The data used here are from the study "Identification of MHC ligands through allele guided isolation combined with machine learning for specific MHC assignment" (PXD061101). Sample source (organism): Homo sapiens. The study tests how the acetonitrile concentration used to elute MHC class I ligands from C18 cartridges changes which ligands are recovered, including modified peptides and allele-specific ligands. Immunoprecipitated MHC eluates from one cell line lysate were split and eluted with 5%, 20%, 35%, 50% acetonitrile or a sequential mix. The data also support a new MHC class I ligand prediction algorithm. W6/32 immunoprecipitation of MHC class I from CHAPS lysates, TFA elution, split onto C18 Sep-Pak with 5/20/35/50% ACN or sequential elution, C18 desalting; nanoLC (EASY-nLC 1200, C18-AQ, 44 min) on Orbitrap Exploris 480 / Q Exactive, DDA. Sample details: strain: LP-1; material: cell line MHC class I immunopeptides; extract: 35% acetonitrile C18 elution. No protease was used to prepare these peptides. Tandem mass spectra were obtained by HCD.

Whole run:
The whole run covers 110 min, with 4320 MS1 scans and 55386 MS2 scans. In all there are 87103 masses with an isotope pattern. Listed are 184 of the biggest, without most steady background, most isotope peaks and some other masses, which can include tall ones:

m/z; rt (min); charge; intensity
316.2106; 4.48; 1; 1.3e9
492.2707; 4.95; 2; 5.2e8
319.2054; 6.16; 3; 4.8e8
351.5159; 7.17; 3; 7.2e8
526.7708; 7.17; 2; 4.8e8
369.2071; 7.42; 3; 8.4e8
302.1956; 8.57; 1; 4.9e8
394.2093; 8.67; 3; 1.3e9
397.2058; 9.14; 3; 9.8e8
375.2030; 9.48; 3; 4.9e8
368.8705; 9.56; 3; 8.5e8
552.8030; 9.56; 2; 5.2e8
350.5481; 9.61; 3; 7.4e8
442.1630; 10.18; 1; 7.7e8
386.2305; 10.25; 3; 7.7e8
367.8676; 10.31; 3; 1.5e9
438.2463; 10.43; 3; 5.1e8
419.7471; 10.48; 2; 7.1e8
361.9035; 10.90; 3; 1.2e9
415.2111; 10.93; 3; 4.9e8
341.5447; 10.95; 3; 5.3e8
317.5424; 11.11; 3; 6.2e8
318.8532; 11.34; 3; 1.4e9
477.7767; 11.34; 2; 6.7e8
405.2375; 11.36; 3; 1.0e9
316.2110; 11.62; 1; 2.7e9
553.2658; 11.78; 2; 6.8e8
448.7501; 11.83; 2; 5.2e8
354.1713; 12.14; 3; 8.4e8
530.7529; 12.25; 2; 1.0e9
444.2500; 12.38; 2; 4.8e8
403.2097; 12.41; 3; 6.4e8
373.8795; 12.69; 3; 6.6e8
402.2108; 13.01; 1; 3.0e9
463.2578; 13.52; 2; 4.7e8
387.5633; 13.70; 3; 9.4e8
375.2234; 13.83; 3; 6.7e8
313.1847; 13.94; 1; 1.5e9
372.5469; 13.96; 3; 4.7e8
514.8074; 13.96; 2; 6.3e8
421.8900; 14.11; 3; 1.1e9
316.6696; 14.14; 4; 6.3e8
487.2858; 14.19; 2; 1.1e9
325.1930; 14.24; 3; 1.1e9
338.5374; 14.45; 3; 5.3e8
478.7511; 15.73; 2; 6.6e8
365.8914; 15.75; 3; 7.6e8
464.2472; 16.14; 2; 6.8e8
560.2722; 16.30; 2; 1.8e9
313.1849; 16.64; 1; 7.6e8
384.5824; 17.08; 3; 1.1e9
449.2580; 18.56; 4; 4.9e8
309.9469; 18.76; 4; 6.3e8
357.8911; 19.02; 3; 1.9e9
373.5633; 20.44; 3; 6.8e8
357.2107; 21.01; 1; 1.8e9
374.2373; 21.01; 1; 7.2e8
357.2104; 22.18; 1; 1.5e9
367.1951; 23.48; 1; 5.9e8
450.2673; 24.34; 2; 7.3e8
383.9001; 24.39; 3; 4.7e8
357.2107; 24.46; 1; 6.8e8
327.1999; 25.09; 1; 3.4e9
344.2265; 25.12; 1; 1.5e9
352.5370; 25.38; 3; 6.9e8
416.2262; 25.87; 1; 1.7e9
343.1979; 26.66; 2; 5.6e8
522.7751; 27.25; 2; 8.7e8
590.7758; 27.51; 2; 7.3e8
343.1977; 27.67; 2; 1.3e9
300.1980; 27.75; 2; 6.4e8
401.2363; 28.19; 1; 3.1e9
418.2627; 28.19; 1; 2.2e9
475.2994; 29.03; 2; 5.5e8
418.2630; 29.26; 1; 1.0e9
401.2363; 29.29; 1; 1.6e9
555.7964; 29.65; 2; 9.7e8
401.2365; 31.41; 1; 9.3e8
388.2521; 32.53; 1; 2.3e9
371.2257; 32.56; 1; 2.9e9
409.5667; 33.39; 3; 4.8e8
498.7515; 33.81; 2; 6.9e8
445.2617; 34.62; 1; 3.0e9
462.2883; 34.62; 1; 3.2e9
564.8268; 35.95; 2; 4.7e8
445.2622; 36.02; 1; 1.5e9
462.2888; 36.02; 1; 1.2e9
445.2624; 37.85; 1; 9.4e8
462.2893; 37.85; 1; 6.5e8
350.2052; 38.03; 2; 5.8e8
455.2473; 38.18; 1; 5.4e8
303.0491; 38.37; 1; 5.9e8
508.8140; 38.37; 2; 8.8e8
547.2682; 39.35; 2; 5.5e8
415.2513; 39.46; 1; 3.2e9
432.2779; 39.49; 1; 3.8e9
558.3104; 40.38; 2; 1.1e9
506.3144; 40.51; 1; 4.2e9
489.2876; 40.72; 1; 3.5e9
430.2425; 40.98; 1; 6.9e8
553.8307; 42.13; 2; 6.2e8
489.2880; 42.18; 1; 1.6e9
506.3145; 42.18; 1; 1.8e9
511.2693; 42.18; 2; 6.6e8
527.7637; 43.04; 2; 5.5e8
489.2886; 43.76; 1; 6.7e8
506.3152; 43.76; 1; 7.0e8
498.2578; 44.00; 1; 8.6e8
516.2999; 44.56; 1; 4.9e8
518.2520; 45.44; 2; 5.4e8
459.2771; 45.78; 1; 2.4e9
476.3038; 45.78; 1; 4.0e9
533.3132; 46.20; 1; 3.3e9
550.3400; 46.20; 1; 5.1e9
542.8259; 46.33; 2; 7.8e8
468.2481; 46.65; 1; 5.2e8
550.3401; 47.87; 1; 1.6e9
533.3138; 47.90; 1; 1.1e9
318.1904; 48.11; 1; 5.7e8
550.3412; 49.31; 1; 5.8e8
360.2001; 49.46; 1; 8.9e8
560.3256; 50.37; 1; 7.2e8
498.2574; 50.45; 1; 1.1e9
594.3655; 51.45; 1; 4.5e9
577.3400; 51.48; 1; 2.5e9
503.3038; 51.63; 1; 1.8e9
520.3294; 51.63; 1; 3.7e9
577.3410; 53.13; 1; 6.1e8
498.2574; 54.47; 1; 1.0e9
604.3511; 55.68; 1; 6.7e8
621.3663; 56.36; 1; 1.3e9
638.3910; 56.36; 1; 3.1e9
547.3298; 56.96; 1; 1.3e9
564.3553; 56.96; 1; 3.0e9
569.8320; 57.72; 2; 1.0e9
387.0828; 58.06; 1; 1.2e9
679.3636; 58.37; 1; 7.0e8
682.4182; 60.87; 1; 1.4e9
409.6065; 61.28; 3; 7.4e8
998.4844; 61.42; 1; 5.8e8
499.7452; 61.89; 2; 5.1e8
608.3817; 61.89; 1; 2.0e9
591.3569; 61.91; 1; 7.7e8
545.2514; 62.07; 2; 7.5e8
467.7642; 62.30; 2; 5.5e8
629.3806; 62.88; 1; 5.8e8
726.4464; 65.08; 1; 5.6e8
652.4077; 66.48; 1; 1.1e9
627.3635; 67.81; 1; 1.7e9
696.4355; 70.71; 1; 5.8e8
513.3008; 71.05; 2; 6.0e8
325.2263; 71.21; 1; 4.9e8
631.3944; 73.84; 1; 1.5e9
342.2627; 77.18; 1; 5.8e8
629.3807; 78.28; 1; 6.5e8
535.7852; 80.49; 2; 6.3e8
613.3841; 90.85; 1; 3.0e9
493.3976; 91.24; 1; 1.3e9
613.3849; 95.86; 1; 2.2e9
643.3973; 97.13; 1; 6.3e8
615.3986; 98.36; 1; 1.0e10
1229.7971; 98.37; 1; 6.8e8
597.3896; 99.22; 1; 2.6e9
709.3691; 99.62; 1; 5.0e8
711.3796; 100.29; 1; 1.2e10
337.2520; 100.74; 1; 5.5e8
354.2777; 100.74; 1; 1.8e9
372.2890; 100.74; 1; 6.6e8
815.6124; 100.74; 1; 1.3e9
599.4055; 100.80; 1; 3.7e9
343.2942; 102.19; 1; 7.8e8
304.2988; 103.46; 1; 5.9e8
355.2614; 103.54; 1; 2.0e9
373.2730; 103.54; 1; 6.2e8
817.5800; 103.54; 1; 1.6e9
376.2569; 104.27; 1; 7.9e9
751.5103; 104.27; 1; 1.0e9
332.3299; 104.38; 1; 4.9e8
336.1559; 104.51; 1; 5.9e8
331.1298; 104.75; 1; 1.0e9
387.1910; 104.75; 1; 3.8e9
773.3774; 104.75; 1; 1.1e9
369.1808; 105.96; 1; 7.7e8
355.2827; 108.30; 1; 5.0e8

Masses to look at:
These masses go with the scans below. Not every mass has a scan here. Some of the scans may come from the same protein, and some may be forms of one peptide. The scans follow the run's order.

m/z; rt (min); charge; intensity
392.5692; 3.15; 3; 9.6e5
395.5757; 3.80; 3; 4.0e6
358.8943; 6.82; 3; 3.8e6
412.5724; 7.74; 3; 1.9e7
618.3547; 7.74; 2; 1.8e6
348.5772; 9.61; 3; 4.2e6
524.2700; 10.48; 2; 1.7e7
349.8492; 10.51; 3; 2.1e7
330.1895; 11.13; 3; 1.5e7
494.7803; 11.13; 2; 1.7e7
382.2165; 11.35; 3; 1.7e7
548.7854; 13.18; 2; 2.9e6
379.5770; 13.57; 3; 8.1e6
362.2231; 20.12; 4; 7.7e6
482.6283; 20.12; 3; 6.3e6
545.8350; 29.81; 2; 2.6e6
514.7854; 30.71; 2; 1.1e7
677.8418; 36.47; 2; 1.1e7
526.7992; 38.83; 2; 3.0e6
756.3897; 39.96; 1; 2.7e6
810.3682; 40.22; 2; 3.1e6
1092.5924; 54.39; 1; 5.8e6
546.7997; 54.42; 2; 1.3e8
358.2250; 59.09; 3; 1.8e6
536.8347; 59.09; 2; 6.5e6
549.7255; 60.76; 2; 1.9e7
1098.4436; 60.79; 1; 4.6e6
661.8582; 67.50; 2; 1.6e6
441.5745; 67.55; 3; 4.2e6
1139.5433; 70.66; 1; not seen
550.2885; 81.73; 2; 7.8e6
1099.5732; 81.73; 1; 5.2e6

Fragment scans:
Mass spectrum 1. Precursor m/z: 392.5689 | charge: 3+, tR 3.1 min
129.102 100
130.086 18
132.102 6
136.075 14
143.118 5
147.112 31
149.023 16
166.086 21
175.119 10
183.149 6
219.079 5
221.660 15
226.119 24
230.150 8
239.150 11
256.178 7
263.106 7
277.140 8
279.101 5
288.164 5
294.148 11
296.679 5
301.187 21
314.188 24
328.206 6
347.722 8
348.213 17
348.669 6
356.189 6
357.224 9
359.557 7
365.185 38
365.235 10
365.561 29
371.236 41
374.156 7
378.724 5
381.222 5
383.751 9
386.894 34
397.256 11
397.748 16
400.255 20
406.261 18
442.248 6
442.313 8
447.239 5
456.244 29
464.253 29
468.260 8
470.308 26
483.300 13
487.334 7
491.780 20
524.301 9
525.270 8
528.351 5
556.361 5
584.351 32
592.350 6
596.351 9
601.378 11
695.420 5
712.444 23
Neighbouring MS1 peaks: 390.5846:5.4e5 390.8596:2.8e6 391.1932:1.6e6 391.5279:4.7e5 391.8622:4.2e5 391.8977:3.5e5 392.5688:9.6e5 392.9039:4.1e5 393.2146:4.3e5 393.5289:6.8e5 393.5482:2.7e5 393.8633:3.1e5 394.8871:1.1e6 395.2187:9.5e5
Leading candidate: VRTLNKVAM[+15.9949]K (99%)
Protein: Coatomer subunit gamma-1 (COPG1, Q9Y678) (or a close relative)
Fragment matches:
- y1, 147.112
- y2, 294.148
- y3, 365.185
- y4, 464.253
- y5, 592.350
- y5++, 296.679
- b2, 256.178
- b3, 357.224
- b4, 470.308
- b5, 584.351
- b6, 712.444
- b7++, 406.261
- y1-H2O, 129.102
- y1-NH3, 130.086
- y2-CH4SO, 230.150
- y3-CH4SO, 301.187
- y4-CH4SO, 400.255
- y5-CH4SO, 528.351
- y5-NH3++, 288.164
- b2-NH3, 239.150
- b6-NH3, 695.420
- b6-H2O++, 347.722
- b6-NH3++, 348.213
- b7-H2O++, 397.256
- b7-NH3++, 397.748
- a4, 442.313
- precursor-CH4SO+++, 371.236
- precursor-NH3+++, 386.894

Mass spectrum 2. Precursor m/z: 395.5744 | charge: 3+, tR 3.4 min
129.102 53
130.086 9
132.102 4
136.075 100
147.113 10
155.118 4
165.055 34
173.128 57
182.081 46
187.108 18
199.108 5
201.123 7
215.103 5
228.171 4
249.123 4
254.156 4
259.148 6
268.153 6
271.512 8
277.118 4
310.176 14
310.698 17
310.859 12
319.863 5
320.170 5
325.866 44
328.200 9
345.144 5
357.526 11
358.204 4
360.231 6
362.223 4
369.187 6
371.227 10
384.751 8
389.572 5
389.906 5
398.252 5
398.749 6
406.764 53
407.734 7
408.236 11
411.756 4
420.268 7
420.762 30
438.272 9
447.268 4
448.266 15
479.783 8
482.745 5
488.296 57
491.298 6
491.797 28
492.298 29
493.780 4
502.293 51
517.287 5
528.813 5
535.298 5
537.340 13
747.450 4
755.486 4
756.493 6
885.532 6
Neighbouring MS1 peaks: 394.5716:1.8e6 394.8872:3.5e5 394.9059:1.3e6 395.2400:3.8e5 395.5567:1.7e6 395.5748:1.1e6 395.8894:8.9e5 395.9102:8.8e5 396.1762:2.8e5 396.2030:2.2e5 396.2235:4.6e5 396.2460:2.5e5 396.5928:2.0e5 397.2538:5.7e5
Leading candidate: RYKSIVKYK (90%)
Protein: Farnesyl pyrophosphate synthase (FDPS, P14324)
Fragment matches:
- y1, 147.113
- y2, 310.176
- y3, 438.272
- y4, 537.340
- b2, 320.170
- b3, 448.266
- b4, 535.298
- b4++, 268.153
- b6, 747.450
- y1-H2O, 129.102
- y1-NH3, 130.086
- b4-H2O, 517.287
- b4-H2O++, 259.148
- a3, 420.268
- precursor-H2O+++, 389.572
- immonium Y, 136.075
- precursor-H2O+++ 13C, 389.906

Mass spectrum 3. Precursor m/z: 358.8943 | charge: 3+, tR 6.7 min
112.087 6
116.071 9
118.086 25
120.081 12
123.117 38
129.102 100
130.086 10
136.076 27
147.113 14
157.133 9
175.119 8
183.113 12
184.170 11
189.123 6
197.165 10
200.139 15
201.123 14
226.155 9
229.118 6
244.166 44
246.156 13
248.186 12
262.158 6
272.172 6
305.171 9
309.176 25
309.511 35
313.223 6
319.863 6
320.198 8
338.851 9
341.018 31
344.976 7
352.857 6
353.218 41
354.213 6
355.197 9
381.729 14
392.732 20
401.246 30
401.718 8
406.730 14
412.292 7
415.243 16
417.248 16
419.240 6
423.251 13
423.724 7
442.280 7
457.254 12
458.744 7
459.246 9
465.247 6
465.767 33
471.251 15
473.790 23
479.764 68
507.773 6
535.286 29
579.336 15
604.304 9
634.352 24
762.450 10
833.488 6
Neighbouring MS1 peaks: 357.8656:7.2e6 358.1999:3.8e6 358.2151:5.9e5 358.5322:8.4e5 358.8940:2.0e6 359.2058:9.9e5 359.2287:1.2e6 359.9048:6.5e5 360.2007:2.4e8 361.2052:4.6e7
Leading candidate: KLAKVYQPK (99%)
Protein: Protein FAM98A (FAM98A, Q8NCA5)
Fragment matches:
- y1, 147.113
- y2, 244.166
- y4, 535.286
- y5, 634.352
- y6, 762.450
- y6++, 381.729
- y7, 833.488
- y7++, 417.248
- y8++, 473.790
- b3, 313.223
- y1-H2O, 129.102
- y1-NH3, 130.086
- y2-H2O, 226.155
- y3-H2O, 354.213
- y3-NH3, 355.197
- precursor-NH3+++, 353.218
- int LAKV, 412.292
- immonium Y, 136.076

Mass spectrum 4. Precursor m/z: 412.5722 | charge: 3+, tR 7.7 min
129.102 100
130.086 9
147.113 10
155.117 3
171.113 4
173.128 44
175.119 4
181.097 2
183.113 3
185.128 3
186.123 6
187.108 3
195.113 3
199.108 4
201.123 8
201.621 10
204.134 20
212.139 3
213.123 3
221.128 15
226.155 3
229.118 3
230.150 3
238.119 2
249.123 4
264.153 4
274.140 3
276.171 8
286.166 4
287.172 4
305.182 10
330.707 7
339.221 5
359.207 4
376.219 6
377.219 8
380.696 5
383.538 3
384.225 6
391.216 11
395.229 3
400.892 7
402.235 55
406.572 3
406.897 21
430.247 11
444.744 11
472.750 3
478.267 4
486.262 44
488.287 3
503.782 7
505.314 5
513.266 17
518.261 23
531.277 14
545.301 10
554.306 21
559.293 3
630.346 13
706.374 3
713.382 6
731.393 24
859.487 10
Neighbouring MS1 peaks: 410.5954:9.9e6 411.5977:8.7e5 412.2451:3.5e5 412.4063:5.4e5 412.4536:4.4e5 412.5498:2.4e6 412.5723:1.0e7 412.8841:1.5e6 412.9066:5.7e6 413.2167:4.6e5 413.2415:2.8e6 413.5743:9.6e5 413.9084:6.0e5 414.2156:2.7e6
Leading candidate: KTFKTVEPTGK (99%)
Protein: RNA-binding protein RO60 (RO60, P10155)
Fragment matches:
- y1, 147.113
- y2, 204.134
- y3, 305.182
- y4, 402.235
- y4++, 201.621
- y5, 531.277
- y6, 630.346
- y7, 731.393
- y8, 859.487
- y8++, 430.247
- y9++, 503.782
- y10++, 554.306
- b2, 230.150
- b3, 377.219
- b4, 505.314
- b10++, 545.301
- y1-H2O, 129.102
- y1-NH3, 130.086
- y2-H2O, 186.123
- y2-NH3, 187.108
- y3-H2O, 287.172
- y4-H2O, 384.225
- y5-H2O, 513.266
- y7-H2O, 713.382
- b2-H2O, 212.139
- b2-NH3, 213.123
- b3-H2O, 359.207
- b4-NH3, 488.287
- precursor-H2O+++, 406.572
- precursor-NH3+++, 406.897
- int PT-CO, 171.113
- int TV-CO, 173.128
- int PT-H2O, 181.097
- int TV-H2O, 183.113
- int PT, 199.108
- int TV, 201.123
- int TF-CO, 221.128
- int VE, 229.118
- int TF, 249.123
- int FK, 276.171
- int TFKT, 478.267

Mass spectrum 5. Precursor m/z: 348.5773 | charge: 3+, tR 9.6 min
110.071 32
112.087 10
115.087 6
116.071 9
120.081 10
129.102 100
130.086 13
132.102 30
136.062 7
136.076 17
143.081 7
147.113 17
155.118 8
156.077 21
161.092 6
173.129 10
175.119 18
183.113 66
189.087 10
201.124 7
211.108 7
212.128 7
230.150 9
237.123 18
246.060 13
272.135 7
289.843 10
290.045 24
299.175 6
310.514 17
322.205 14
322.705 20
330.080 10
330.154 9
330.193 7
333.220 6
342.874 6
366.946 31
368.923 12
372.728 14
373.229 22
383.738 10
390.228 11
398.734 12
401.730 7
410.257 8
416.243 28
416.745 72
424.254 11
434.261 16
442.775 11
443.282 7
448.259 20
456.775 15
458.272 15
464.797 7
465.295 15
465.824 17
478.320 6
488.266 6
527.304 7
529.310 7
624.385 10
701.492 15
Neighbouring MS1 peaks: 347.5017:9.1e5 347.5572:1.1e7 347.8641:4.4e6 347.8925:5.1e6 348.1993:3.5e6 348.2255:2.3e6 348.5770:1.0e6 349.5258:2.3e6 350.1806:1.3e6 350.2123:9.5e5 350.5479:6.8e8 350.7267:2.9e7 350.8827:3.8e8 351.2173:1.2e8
Leading candidate: ITKTKVILK (90%)
Protein: Zinc finger protein 684 (ZNF684, Q5T5D7)
Fragment matches:
- y1, 147.113
- y6, 701.492
- y8++, 465.824
- y1-H2O, 129.102
- y1-NH3, 130.086

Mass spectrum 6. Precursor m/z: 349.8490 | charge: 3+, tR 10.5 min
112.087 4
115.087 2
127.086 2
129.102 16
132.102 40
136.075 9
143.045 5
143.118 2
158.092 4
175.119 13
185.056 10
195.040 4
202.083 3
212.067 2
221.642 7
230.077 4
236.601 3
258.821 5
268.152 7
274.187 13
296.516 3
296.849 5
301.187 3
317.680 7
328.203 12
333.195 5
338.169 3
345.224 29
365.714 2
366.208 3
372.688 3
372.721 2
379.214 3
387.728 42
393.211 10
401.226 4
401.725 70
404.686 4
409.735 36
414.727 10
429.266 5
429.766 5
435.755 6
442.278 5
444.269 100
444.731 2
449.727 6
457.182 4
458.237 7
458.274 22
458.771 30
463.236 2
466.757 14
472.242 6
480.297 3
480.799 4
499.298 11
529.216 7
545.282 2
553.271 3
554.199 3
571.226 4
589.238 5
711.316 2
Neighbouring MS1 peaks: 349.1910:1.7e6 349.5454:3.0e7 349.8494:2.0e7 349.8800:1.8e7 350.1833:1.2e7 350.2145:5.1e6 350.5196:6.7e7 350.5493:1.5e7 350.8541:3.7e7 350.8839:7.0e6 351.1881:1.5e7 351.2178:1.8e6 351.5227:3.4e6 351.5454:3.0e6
Leading candidate: DNYRGPAVR (99%)
Protein: Coatomer subunit gamma-1 (COPG1, Q9Y678)
Fragment matches:
- y1, 175.119
- y2, 274.187
- y3, 345.224
- y4, 442.278
- y4++, 221.642
- y5, 499.298
- y6++, 328.203
- y7++, 409.735
- y8++, 466.757
- b2, 230.077
- y1-NH3, 158.092
- y7-NH3++, 401.226
- b2-H2O, 212.067
- b5-NH3, 589.238
- a2, 202.083
- immonium R-NH3, 112.087
- immonium Y, 136.075

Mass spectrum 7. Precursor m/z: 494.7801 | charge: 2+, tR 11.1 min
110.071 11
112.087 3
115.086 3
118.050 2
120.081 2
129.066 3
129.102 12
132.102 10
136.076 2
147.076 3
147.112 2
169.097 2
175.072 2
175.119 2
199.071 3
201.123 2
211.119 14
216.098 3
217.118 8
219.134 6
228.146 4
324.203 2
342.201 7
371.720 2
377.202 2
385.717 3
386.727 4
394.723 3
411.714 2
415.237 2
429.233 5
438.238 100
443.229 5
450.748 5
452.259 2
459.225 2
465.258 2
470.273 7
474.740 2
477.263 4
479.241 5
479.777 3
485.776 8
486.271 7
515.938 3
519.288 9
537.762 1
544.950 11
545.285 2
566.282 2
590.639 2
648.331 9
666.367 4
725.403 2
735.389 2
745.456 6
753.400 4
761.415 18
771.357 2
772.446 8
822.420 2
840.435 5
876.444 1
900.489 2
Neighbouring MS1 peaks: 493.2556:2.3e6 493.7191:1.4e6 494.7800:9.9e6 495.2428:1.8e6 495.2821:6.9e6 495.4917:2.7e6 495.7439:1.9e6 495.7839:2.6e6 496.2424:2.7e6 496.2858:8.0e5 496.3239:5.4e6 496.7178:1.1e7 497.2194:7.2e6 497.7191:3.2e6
Leading candidate: ARLEGRSSL (99%)
Protein: DNA repair protein XRCC2 (XRCC2, O43543)
Fragment matches:
- y1, 132.102
- y2, 219.134
- y5, 519.288
- y6, 648.331
- y7, 761.415
- b2, 228.146
- b4, 470.273
- b6++, 342.201
- b7++, 385.717
- b8++, 429.233
- y2-H2O, 201.123
- y8-NH3, 900.489
- y8-NH3++, 450.748
- b2-NH3, 211.119
- b3-NH3, 324.203
- b4-H2O, 452.259
- b6-NH3, 666.367
- b7-NH3, 753.400
- b7-NH3++, 377.202
- b8-NH3, 840.435
- precursor-H2O++, 485.776
- precursor-NH3++, 486.271
- immonium R-NH3, 112.087

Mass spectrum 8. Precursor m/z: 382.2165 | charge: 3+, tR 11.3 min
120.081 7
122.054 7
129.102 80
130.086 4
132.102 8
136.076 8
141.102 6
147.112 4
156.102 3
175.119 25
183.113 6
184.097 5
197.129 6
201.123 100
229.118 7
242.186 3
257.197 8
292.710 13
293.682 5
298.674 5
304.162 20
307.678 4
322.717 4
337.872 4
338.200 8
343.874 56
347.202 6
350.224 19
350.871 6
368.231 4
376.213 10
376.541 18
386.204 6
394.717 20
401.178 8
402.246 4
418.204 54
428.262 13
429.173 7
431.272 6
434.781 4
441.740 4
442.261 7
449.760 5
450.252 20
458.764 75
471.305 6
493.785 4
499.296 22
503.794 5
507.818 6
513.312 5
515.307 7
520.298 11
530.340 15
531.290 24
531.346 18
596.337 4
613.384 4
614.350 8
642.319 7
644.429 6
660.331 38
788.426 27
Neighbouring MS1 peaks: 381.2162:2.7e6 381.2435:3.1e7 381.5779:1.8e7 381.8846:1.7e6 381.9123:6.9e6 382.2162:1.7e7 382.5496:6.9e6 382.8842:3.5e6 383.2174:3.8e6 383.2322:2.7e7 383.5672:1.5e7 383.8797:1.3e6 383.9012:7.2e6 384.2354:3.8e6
Leading candidate: DLKKEINER (99%)
Protein: INO80 complex subunit B (INO80B, Q9C086)
Fragment matches:
- y1, 175.119
- y2, 304.162
- y3, 418.204
- y4, 531.290
- y5, 660.331
- y6, 788.426
- y6++, 394.717
- y7++, 458.764
- y8++, 515.307
- y8+++, 343.874
- b2, 229.118
- b5, 614.350
- b5++, 307.678
- y3-NH3, 401.178
- y5-H2O, 642.319
- y6-NH3++, 386.204
- y7-H2O++, 449.760
- y7-NH3++, 450.252
- b5-H2O, 596.337
- b5-H2O++, 298.674
- a2, 201.123
- precursor-H2O+++, 376.213
- precursor-NH3+++, 376.541
- int LK, 242.186
- int KK, 257.197
Another precursor seems to contribute: RTLGAIVRQK, charge 3, m/z 381.24; its peaks: y1 147.112, b4 428.262, y3 431.272, b5 499.296, y4 530.340

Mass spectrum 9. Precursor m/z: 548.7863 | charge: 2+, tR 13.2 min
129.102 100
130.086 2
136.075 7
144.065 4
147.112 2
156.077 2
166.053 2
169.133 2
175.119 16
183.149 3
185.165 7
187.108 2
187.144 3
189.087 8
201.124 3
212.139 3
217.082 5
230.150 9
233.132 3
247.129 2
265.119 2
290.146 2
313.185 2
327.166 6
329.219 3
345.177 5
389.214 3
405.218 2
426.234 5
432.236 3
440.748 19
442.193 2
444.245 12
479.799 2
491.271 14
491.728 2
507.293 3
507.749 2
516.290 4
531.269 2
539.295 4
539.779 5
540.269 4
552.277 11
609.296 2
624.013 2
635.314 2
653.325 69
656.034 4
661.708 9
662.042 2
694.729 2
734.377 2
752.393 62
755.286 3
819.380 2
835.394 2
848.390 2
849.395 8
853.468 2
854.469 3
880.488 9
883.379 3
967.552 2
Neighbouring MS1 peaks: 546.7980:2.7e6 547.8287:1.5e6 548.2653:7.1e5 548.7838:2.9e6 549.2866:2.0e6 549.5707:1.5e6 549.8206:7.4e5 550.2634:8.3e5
Leading candidate: DTKVTYVDR (99%)
Protein: Synemin (SYNM, O15061)
Fragment matches:
- y1, 175.119
- y2, 290.146
- y3, 389.214
- y4, 552.277
- y5, 653.325
- y5++, 327.166
- y6, 752.393
- y7, 880.488
- y7++, 440.748
- y8++, 491.271
- b2, 217.082
- b3, 345.177
- b4, 444.245
- y5-H2O, 635.314
- y6-H2O, 734.377
- y7-NH3++, 432.236
- b4-H2O, 426.234
- a2, 189.087
- precursor-H2O++, 539.779
- precursor-NH3++, 540.269
- int VT, 201.124
- int TK-H2O, 212.139
- int TK, 230.150
- int TY, 265.119
- int TKV, 329.219
- immonium Y, 136.075

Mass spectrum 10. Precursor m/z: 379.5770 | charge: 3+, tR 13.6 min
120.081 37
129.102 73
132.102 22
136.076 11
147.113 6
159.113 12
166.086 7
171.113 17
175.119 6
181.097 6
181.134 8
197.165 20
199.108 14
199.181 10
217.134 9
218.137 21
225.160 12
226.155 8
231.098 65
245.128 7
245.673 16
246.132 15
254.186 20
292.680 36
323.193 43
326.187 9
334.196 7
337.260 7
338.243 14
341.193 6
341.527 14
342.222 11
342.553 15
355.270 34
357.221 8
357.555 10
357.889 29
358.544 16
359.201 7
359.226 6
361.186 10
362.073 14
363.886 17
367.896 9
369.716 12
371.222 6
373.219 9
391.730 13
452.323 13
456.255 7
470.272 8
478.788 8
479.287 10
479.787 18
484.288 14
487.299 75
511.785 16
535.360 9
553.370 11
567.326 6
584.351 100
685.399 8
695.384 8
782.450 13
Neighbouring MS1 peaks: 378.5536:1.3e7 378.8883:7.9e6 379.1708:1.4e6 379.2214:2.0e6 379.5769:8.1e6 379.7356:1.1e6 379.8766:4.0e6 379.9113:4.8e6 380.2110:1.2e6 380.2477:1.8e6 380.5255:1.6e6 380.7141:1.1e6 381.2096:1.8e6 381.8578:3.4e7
Leading candidate: KIIPTPPRSK (99%)
Protein: Membrane-bound transcription factor site-1 protease (MBTPS1, Q14703)
Fragment matches:
- y1, 147.113
- y4, 487.299
- y5, 584.351
- y5++, 292.680
- y6, 685.399
- y7, 782.450
- y7++, 391.730
- b3, 355.270
- b4, 452.323
- b5, 553.370
- y1-H2O, 129.102
- y3-NH3, 373.219
- y4-NH3, 470.272
- y5-NH3, 567.326
- y6-H2O++, 334.196
- b2-NH3, 225.160
- b3-H2O, 337.260
- b3-NH3, 338.243
- b5-H2O, 535.360
- int PRS, 341.193

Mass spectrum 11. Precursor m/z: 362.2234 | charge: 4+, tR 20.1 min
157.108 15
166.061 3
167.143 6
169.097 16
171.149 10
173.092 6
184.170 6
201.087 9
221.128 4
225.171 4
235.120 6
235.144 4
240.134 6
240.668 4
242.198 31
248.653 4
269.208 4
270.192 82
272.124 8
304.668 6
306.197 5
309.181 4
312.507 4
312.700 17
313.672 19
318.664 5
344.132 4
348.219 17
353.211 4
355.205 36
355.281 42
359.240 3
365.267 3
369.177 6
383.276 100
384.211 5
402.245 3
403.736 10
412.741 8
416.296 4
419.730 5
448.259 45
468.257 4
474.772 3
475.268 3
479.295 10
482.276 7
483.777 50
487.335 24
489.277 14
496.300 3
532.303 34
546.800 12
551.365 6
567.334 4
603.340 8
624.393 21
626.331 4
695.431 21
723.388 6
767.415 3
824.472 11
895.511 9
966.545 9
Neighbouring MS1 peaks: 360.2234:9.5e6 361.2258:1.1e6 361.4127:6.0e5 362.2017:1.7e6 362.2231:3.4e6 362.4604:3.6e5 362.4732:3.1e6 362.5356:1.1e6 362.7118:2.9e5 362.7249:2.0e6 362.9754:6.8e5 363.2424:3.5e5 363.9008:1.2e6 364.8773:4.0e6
Leading candidate: RLLPAAEAHARLK (99%)
Protein: Tripartite motif-containing protein 72 (TRIM72, Q6ZMU5)
Fragment matches:
- y3, 416.296
- y4, 487.335
- y5, 624.393
- y5++, 312.700
- y6, 695.431
- y6++, 348.219
- y7, 824.472
- y7++, 412.741
- y8, 895.511
- y8++, 448.259
- y9, 966.545
- y9++, 483.777
- y10++, 532.303
- y10+++, 355.205
- b2, 270.192
- b3, 383.276
- b4++, 240.668
- b5, 551.365
- y7-H2O++, 403.736
- y9-H2O++, 474.772
- y9-NH3++, 475.268
- b3-H2O, 365.267
- a2, 242.198
- a3, 355.281
- int PA, 169.097
- int AE-CO, 173.092
- int AE, 201.087
- int PAA, 240.134
- int AAE, 272.124
- int PAAE, 369.177

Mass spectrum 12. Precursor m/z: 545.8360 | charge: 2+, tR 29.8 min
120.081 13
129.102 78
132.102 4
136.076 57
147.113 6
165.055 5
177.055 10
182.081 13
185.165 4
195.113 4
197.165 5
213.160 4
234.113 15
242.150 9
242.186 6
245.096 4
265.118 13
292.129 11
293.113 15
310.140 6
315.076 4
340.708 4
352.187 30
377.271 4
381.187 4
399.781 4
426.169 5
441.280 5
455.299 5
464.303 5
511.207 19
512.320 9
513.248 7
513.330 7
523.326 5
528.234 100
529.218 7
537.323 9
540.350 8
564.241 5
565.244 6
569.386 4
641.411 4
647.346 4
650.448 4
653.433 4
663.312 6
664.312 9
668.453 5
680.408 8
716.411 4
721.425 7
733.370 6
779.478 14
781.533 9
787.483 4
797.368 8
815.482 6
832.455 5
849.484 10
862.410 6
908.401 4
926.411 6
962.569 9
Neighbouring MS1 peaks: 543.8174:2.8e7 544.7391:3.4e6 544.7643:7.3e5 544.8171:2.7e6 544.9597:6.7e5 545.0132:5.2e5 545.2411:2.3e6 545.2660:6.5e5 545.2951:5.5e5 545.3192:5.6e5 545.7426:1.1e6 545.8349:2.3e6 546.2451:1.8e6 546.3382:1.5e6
Leading candidate: KLQAKVLQY (99%)
Protein: Centrosome-associated protein CEP250 (CEP250, Q9BV73)
Fragment matches:
- y1, 182.081
- y2, 310.140
- y6, 721.425
- y7, 849.484
- y8, 962.569
- b2, 242.186
- b4, 441.280
- b7, 781.533
- b8++, 455.299
- y2-H2O, 292.129
- y2-NH3, 293.113
- y7-NH3, 832.455
- precursor-NH3++, 537.323
- immonium Y, 136.076

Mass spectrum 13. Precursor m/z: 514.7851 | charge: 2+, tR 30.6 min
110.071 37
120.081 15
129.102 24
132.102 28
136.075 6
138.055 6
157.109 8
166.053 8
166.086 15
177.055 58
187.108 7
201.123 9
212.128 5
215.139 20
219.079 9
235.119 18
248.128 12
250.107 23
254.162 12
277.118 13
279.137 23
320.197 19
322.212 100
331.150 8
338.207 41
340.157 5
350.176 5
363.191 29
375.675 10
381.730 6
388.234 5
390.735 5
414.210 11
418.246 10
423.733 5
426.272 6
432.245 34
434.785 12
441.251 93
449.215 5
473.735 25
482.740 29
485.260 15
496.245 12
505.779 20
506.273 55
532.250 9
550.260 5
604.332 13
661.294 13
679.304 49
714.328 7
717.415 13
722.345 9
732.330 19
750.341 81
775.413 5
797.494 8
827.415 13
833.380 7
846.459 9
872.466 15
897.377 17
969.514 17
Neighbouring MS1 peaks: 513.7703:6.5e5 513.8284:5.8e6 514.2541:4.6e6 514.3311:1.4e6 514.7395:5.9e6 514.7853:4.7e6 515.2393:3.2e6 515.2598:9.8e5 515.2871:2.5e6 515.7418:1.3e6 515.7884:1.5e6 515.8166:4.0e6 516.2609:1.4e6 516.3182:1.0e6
Leading candidate: RPPTARAYP (80%)
Protein: Coiled-coil domain-containing protein 120 (CCDC120, Q96HB5), if the peptide is right
Fragment matches:
- y2, 279.137
- y3, 350.176
- y4, 506.273
- y7, 775.413
- y8, 872.466
- b2, 254.162
- precursor-H2O++, 505.779
- immonium Y, 136.075
Another precursor seems to contribute: HPDVTEAM[+15.9949]L, charge 2, m/z 514.74; its peaks: y1 132.102, b2 235.119, b4 449.215, b5 550.260, b6 679.304, b7 750.341, b8 897.377

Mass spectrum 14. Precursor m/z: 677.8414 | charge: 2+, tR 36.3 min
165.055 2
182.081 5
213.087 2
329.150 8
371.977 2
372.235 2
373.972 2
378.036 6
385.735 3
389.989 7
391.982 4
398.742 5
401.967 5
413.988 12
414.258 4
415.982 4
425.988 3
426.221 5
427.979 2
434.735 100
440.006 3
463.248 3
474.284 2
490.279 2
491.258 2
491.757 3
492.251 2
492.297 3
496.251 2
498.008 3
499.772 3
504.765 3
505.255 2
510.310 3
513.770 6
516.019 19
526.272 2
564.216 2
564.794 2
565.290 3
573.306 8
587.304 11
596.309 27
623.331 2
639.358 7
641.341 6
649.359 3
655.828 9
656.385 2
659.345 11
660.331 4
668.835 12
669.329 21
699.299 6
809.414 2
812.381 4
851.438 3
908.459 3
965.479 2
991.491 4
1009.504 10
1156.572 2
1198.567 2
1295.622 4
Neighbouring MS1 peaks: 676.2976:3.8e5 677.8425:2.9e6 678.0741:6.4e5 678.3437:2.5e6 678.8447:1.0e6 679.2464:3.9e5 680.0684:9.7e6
Leading candidate: RTRELPDGTFY (99%)
Protein: Endoribonuclease Dicer (DICER1, Q9UPY3)
Fragment matches:
- y1, 182.081
- y2, 329.150
- y6, 699.299
- y7, 812.381
- y10, 1198.567
- b3, 414.258
- b5, 656.385
- b7++, 434.735
- b8++, 463.248
- b9++, 513.770
- b10++, 587.304
- b4-NH3, 526.272
- b5-NH3, 639.358
- b7-NH3, 851.438
- b7-NH3++, 426.221
- b8-NH3, 908.459
- b9-NH3, 1009.504
- b9-H2O++, 504.765
- b9-NH3++, 505.255
- b10-NH3, 1156.572
- precursor-H2O++, 668.835
- precursor-NH3++, 669.329
- int PD, 213.087

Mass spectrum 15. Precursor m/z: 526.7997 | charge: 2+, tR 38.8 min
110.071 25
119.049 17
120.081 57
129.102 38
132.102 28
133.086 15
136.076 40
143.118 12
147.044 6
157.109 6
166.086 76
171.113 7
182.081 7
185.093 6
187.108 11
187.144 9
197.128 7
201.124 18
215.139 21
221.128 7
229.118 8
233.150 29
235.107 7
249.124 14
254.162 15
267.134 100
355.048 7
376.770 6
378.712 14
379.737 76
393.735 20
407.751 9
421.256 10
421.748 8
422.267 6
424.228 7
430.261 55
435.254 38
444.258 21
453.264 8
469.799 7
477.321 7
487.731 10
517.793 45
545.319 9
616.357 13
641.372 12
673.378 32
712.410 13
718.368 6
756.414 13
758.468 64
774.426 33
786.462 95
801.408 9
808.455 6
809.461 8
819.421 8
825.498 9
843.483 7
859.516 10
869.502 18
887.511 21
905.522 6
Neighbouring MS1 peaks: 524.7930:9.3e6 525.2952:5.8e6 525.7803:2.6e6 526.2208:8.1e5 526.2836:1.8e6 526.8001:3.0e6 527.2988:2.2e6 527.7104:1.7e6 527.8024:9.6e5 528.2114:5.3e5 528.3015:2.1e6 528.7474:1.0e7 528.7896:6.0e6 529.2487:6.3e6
Leading candidate: RPKYAGLTF (99%)
Protein: Mitogen-activated protein kinase 10 (MAPK10, P53779)
Fragment matches:
- y1, 166.086
- y2, 267.134
- b2, 254.162
- b4, 545.319
- b5, 616.357
- b6, 673.378
- b7, 786.462
- b7++, 393.735
- b8, 887.511
- b8++, 444.258
- y2-H2O, 249.124
- b8-H2O, 869.502
- b8-H2O++, 435.254
- a7, 758.468
- a8, 859.516
- precursor-H2O++, 517.793
- int GL-CO, 143.118
- int GL, 171.113
- int LT-CO, 187.144
- int LT-H2O, 197.128
- int LT, 215.139
- int YA, 235.107
- immonium F, 120.081
- immonium Y, 136.076

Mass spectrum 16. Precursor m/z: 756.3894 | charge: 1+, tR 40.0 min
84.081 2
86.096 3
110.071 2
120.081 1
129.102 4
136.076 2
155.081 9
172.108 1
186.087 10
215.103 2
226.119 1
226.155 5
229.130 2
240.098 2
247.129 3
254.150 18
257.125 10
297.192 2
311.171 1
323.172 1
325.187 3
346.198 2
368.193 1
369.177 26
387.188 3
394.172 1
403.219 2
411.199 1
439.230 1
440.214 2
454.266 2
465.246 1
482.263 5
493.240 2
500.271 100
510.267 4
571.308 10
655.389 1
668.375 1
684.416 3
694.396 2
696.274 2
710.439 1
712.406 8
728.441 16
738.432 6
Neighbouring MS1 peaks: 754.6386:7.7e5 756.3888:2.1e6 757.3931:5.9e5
Leading candidate: NAAPGVDL (99%)
Protein: Keratin, type I cytoskeletal 10 (KRT10, P13645) (or a close relative), a common contaminant
Fragment matches:
- y2, 247.129
- y3, 346.198
- y4, 403.219
- y5, 500.271
- y6, 571.308
- b2, 186.087
- b3, 257.125
- b5, 411.199
- b6, 510.267
- y5-H2O, 482.263
- b5-NH3, 394.172
- b6-NH3, 493.240
- a3, 229.130
- int PG, 155.081
- int VD, 215.103
- int APG, 226.119
- int PGV, 254.150
- int APGV, 325.187
- int PGVD, 369.177
- immonium L/I, 86.096

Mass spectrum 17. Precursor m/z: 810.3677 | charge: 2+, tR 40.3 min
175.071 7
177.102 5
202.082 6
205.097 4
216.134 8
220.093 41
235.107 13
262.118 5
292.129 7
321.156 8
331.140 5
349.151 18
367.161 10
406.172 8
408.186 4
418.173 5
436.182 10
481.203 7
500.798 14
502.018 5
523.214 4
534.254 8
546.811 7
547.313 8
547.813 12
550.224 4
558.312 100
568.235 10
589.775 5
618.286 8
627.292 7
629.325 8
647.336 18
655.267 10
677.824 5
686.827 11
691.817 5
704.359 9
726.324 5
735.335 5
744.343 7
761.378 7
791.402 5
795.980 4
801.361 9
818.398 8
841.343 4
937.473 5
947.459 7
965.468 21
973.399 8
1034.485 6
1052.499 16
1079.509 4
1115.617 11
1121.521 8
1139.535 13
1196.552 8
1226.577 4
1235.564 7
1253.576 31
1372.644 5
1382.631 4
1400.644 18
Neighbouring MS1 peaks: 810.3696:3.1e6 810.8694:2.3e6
Leading candidate: SSSKGSLGGGFSSGGFSGG (99%)
Protein: Keratin, type I cytoskeletal 10 (KRT10, P13645) (or a close relative), a common contaminant
Fragment matches:
- y3, 220.093
- y4, 367.161
- y6, 481.203
- y7, 568.235
- y8, 655.267
- y12, 973.399
- b2, 175.071
- b6, 534.254
- b7, 647.336
- b8, 704.359
- b9, 761.378
- b10, 818.398
- b11, 965.468
- b12, 1052.499
- b13, 1139.535
- b14, 1196.552
- b15, 1253.576
- b15++, 627.292
- b16, 1400.644
- b17++, 744.343
- y3-H2O, 202.082
- y4-H2O, 349.151
- y5-H2O, 406.172
- y7-H2O, 550.224
- y10-H2O, 841.343
- b7-H2O, 629.325
- b11-H2O, 947.459
- b12-H2O, 1034.485
- b13-H2O, 1121.521
- b14-H2O++, 589.775
- b15-H2O, 1235.564
- b15-H2O++, 618.286
- b16-H2O, 1382.631
- b16-H2O++, 691.817
- b17-H2O++, 735.335
- a11, 937.473
- a16, 1372.644
- precursor-H2O++, 801.361
- int GF-CO, 177.102
- int GF, 205.097
- int SK, 216.134
- int FS, 235.107
- int GGF, 262.118
- int GFS, 292.129

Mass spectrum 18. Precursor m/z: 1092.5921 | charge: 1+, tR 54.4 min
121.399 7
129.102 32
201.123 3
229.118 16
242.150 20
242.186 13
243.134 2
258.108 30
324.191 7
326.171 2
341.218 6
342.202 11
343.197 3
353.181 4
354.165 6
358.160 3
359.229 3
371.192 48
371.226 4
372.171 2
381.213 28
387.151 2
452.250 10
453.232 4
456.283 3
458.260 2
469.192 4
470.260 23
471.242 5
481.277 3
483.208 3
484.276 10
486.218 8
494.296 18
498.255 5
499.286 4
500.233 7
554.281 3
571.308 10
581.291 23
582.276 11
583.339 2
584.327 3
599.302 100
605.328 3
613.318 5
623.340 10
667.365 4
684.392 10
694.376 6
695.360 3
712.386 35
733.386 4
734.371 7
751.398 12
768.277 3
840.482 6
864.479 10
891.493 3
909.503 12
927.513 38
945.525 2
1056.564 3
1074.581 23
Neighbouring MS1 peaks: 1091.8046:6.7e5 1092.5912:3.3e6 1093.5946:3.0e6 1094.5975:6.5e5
Leading candidate: EVIQEIKSF (99%)
Protein: RNA-binding protein RO60 (RO60, P10155)
Fragment matches:
- y3, 381.213
- y4, 494.296
- y5, 623.340
- y6, 751.398
- y7, 864.479
- b2, 229.118
- b3, 342.202
- b4, 470.260
- b5, 599.302
- b6, 712.386
- b7, 840.482
- b8, 927.513
- y5-H2O, 605.328
- y6-H2O, 733.386
- y6-NH3, 734.371
- b4-H2O, 452.250
- b4-NH3, 453.232
- b5-H2O, 581.291
- b5-NH3, 582.276
- b6-H2O, 694.376
- b6-NH3, 695.360
- b8-H2O, 909.503
- a2, 201.123
- a5, 571.308
- a6, 684.392
- precursor-H2O, 1074.581
- int IQ, 242.150
- int IK, 242.186
- int EI, 243.134
- int QE, 258.108
- int VIQ, 341.218
- int IQE-H2O, 353.181
- int IQE, 371.192
- int EIK, 371.226
- int EIKS, 458.260
- int IQEI, 484.276
- int QEIK, 499.286

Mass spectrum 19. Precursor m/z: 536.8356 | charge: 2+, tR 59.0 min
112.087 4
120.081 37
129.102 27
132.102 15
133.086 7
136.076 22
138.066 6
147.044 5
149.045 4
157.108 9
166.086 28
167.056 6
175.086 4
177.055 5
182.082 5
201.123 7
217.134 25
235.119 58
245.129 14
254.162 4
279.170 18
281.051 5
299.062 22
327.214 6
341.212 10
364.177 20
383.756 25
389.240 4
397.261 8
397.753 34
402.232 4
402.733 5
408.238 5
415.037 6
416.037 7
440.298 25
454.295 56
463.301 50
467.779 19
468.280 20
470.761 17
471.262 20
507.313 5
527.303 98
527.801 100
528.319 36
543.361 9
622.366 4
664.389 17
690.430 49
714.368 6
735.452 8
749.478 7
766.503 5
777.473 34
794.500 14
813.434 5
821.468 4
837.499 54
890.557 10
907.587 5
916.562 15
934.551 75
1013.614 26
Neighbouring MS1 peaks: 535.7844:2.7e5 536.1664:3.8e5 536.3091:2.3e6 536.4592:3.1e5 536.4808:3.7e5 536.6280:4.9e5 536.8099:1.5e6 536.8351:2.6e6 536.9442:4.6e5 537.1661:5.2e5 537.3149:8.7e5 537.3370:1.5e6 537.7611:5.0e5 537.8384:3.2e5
Leading candidate: RPRLSAILF (99%)
Protein: Protein diaphanous homolog 3 (DIAPH3, Q9NSV4)
Fragment matches:
- y1, 166.086
- y2, 279.170
- y8, 916.562
- b2, 254.162
- b6++, 341.212
- b7, 794.500
- b7++, 397.753
- b8, 907.587
- b8++, 454.295
- b6-NH3, 664.389
- b7-NH3, 777.473
- b7-NH3++, 389.240
- b8-NH3, 890.557
- a7, 766.503
- precursor-NH3++, 528.319
- immonium R-NH3, 112.087
- immonium F, 120.081

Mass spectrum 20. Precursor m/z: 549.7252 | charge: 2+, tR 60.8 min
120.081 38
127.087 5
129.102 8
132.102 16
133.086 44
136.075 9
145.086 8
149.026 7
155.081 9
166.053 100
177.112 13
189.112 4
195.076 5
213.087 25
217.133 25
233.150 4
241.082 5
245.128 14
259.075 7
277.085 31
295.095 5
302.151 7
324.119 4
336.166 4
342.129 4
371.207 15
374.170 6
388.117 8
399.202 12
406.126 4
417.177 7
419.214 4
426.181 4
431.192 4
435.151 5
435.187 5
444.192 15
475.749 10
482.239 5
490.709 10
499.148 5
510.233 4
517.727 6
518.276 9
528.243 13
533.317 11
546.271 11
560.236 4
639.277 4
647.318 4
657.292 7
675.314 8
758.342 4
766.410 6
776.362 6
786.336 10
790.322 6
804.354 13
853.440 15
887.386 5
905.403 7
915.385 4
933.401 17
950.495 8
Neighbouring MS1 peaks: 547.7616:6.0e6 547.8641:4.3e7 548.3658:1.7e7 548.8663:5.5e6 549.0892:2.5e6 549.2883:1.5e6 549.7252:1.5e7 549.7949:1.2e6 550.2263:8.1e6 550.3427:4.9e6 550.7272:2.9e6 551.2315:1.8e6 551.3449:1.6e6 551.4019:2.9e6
Leading candidate: FPGPFEEEM[+15.9949] (98%)
Protein: Acid ceramidase (ASAH1, Q13510)
Fragment matches:
- y1, 166.053
- y2, 295.095
- b2, 245.128
- b3, 302.151
- b4, 399.202
- b5, 546.271
- b6, 675.314
- b7, 804.354
- b8, 933.401
- y2-H2O, 277.085
- y3-H2O, 406.126
- y7-CH4SO, 790.322
- b8-H2O, 915.385
- a2, 217.133
- a4, 371.207
- a5, 518.276
- a6, 647.318
- a7, 776.362
- a8, 905.403
- precursor-CH4SO++, 517.727
- int PG-CO, 127.087
- int PG, 155.081
- int PFE, 374.170
- int GPFE, 431.192
- int PGPFE, 528.243
- immonium F, 120.081

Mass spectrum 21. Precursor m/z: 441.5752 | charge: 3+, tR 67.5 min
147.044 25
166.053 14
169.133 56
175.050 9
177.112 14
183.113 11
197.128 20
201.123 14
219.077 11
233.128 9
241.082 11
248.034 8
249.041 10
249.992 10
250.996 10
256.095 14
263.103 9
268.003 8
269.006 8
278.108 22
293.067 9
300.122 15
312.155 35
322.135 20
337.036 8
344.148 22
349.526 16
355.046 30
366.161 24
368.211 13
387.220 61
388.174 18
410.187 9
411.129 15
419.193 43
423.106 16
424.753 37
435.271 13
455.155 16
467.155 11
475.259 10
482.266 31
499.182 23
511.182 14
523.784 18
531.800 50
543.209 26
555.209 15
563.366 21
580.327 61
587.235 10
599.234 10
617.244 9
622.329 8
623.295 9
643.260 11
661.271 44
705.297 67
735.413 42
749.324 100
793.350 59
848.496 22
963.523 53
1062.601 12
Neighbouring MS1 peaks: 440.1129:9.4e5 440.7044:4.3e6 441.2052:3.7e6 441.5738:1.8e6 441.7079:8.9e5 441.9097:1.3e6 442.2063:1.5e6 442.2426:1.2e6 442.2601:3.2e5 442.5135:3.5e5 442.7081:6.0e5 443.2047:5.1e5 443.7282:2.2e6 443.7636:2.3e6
Leading candidate: YPVDLGDKFRL (99%)
Protein: DNA-directed RNA polymerases I, II, and III subunit RPABC3 (POLR2H, P52434)
Fragment matches:
- y3, 435.271
- y4, 563.366
- y6, 735.413
- y6++, 368.211
- y7, 848.496
- y7++, 424.753
- y8, 963.523
- y8++, 482.266
- y9, 1062.601
- y9++, 531.800
- y10++, 580.327
- y10+++, 387.220
- a2, 233.128
- int PVD, 312.155

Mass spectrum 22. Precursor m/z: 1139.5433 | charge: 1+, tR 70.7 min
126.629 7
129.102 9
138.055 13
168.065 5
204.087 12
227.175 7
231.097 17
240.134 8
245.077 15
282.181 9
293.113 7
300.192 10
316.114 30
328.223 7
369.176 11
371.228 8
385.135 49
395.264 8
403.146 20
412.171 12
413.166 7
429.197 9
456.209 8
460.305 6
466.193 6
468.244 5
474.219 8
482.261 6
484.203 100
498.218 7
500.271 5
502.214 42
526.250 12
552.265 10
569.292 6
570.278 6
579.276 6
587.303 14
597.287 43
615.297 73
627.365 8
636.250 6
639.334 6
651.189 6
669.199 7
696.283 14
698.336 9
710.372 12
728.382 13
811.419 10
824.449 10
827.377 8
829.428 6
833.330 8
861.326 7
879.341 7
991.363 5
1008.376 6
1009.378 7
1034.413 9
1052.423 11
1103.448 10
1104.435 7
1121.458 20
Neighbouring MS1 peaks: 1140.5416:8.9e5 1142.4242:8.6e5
Leading candidate: DEASVLITEY (99%)
Protein: Kinetochore-associated protein 1 (KNTC1, P50748)
Fragment matches:
- y3, 412.171
- b2, 245.077
- b3, 316.114
- b4, 403.146
- b5, 502.214
- b6, 615.297
- b7, 728.382
- b8, 829.428
- y2-H2O, 293.113
- b5-H2O, 484.203
- b6-H2O, 597.287
- b7-H2O, 710.372
- b8-H2O, 811.419
- a5, 474.219
- a6, 587.303
- int LI, 227.175
- int TE, 231.097
- int SVL-H2O, 282.181
- int SVL, 300.192
- int LIT, 328.223
- int ASVL, 371.228

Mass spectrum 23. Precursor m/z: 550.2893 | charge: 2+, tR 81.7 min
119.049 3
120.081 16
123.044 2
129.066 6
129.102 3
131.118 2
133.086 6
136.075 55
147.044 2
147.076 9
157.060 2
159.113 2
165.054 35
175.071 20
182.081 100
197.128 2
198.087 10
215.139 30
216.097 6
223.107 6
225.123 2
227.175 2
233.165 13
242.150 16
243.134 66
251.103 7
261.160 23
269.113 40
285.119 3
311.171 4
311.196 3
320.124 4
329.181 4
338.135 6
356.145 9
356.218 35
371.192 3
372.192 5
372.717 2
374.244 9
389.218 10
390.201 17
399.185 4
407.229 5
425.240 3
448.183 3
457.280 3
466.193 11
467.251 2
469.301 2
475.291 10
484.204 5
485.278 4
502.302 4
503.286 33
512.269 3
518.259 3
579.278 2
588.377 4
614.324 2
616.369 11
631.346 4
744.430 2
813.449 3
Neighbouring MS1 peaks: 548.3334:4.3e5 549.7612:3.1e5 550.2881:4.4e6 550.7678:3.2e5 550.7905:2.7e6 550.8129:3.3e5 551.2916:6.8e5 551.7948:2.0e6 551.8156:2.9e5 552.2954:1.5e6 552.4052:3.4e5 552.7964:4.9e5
Leading candidate: IELFLQSSY (99%)
Protein: Farnesyl pyrophosphate synthase (FDPS, P14324)
Fragment matches:
- y1, 182.081
- y2, 269.113
- y3, 356.145
- y4, 484.204
- b2, 243.134
- b3, 356.218
- b4, 503.286
- b5, 616.369
- b6, 744.430
- y2-H2O, 251.103
- y3-H2O, 338.135
- y4-H2O, 466.193
- y5-H2O, 579.278
- b2-H2O, 225.123
- b4-H2O, 485.278
- b7-H2O, 813.449
- a2, 215.139
- a4, 475.291
- a5, 588.377
- int SS-CO, 147.076
- int SS-H2O, 157.060
- int SS, 175.071
- int QS-H2O, 198.087
- int QS, 216.097
- int LF-CO, 233.165
- int LQ, 242.150
- int LF, 261.160
- int LQS-H2O, 311.171
- int LQS, 329.181
- int ELF-H2O, 372.192
- int LFL, 374.244
- int FLQ, 389.218
- int ELF, 390.201
- int LFLQ, 502.302
- immonium F, 120.081
- immonium Y, 136.075

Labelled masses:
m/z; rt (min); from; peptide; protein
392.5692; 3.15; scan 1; VRTLNKVAM[+15.9949]K; COPG1 (or a close relative)
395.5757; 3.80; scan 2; RYKSIVKYK; FDPS
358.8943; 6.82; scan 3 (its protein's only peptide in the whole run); KLAKVYQPK; FAM98A (rests on one peptide)
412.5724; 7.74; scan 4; KTFKTVEPTGK; RO60
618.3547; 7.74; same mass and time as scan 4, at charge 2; KTFKTVEPTGK; RO60
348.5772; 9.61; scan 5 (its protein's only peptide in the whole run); ITKTKVILK; ZNF684 (rests on one peptide)
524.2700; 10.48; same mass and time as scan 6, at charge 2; DNYRGPAVR; COPG1
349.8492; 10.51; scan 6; DNYRGPAVR; COPG1
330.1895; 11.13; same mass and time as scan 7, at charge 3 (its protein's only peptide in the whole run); ARLEGRSSL; XRCC2 (rests on one peptide)
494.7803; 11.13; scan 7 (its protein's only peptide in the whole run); ARLEGRSSL; XRCC2 (rests on one peptide)
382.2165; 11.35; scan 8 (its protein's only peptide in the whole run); DLKKEINER; INO80B (rests on one peptide)
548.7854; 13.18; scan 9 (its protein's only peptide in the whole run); DTKVTYVDR; SYNM (rests on one peptide)
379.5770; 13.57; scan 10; KIIPTPPRSK; MBTPS1
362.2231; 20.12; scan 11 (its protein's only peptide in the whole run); RLLPAAEAHARLK; TRIM72 (rests on one peptide)
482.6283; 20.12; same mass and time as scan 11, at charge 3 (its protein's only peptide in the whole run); RLLPAAEAHARLK; TRIM72 (rests on one peptide)
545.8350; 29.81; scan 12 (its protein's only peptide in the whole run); KLQAKVLQY; CEP250 (rests on one peptide)
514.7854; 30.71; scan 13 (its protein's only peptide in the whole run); RPPTARAYP (uncertain); CCDC120, if the peptide is right (rests on one peptide)
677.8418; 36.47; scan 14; RTRELPDGTFY; DICER1
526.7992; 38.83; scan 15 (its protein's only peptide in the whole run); RPKYAGLTF; MAPK10 (rests on one peptide)
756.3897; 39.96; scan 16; NAAPGVDL; KRT10 (or a close relative), a contaminant
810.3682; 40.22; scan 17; SSSKGSLGGGFSSGGFSGG; KRT10 (or a close relative), a contaminant
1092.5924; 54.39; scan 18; EVIQEIKSF; RO60
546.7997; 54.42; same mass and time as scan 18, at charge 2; EVIQEIKSF; RO60
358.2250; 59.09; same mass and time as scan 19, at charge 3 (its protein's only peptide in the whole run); RPRLSAILF; DIAPH3 (rests on one peptide)
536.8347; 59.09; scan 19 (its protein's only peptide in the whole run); RPRLSAILF; DIAPH3 (rests on one peptide)
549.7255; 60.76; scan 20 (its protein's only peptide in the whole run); FPGPFEEEM[+15.9949]; ASAH1 (rests on one peptide)
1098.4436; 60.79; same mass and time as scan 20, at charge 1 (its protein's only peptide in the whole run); FPGPFEEEM[+15.9949]; ASAH1 (rests on one peptide)
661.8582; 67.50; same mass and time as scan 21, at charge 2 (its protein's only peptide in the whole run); YPVDLGDKFRL; POLR2H (rests on one peptide)
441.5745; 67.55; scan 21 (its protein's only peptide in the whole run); YPVDLGDKFRL; POLR2H (rests on one peptide)
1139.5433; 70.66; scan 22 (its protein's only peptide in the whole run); DEASVLITEY; KNTC1 (rests on one peptide)
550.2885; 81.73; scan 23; IELFLQSSY; FDPS
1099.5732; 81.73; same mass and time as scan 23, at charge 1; IELFLQSSY; FDPS

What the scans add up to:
- Scans 1 and 6: 2 peptides of Coatomer subunit gamma-1 (COPG1, Q9Y678). These scans cover residues 118-126 and 308-317 of its 874 residues. 1 of the peptides could also come from a close relative.
- Scans 2 and 23: 2 peptides of Farnesyl pyrophosphate synthase (FDPS, P14324). These scans cover residues 223-231 and 258-266 of its 419 residues.
- Scans 4 and 18: 2 peptides of RNA-binding protein RO60 (RO60, P10155). These scans cover residues 72-80 and 359-369 of its 538 residues.
- Scans 16 and 17: 2 peptides of Keratin, type I cytoskeletal 10 (KRT10, P13645), a common contaminant. These scans cover residues 37-55 and 307-314 of its 584 residues. 1 of the peptides could also come from a close relative.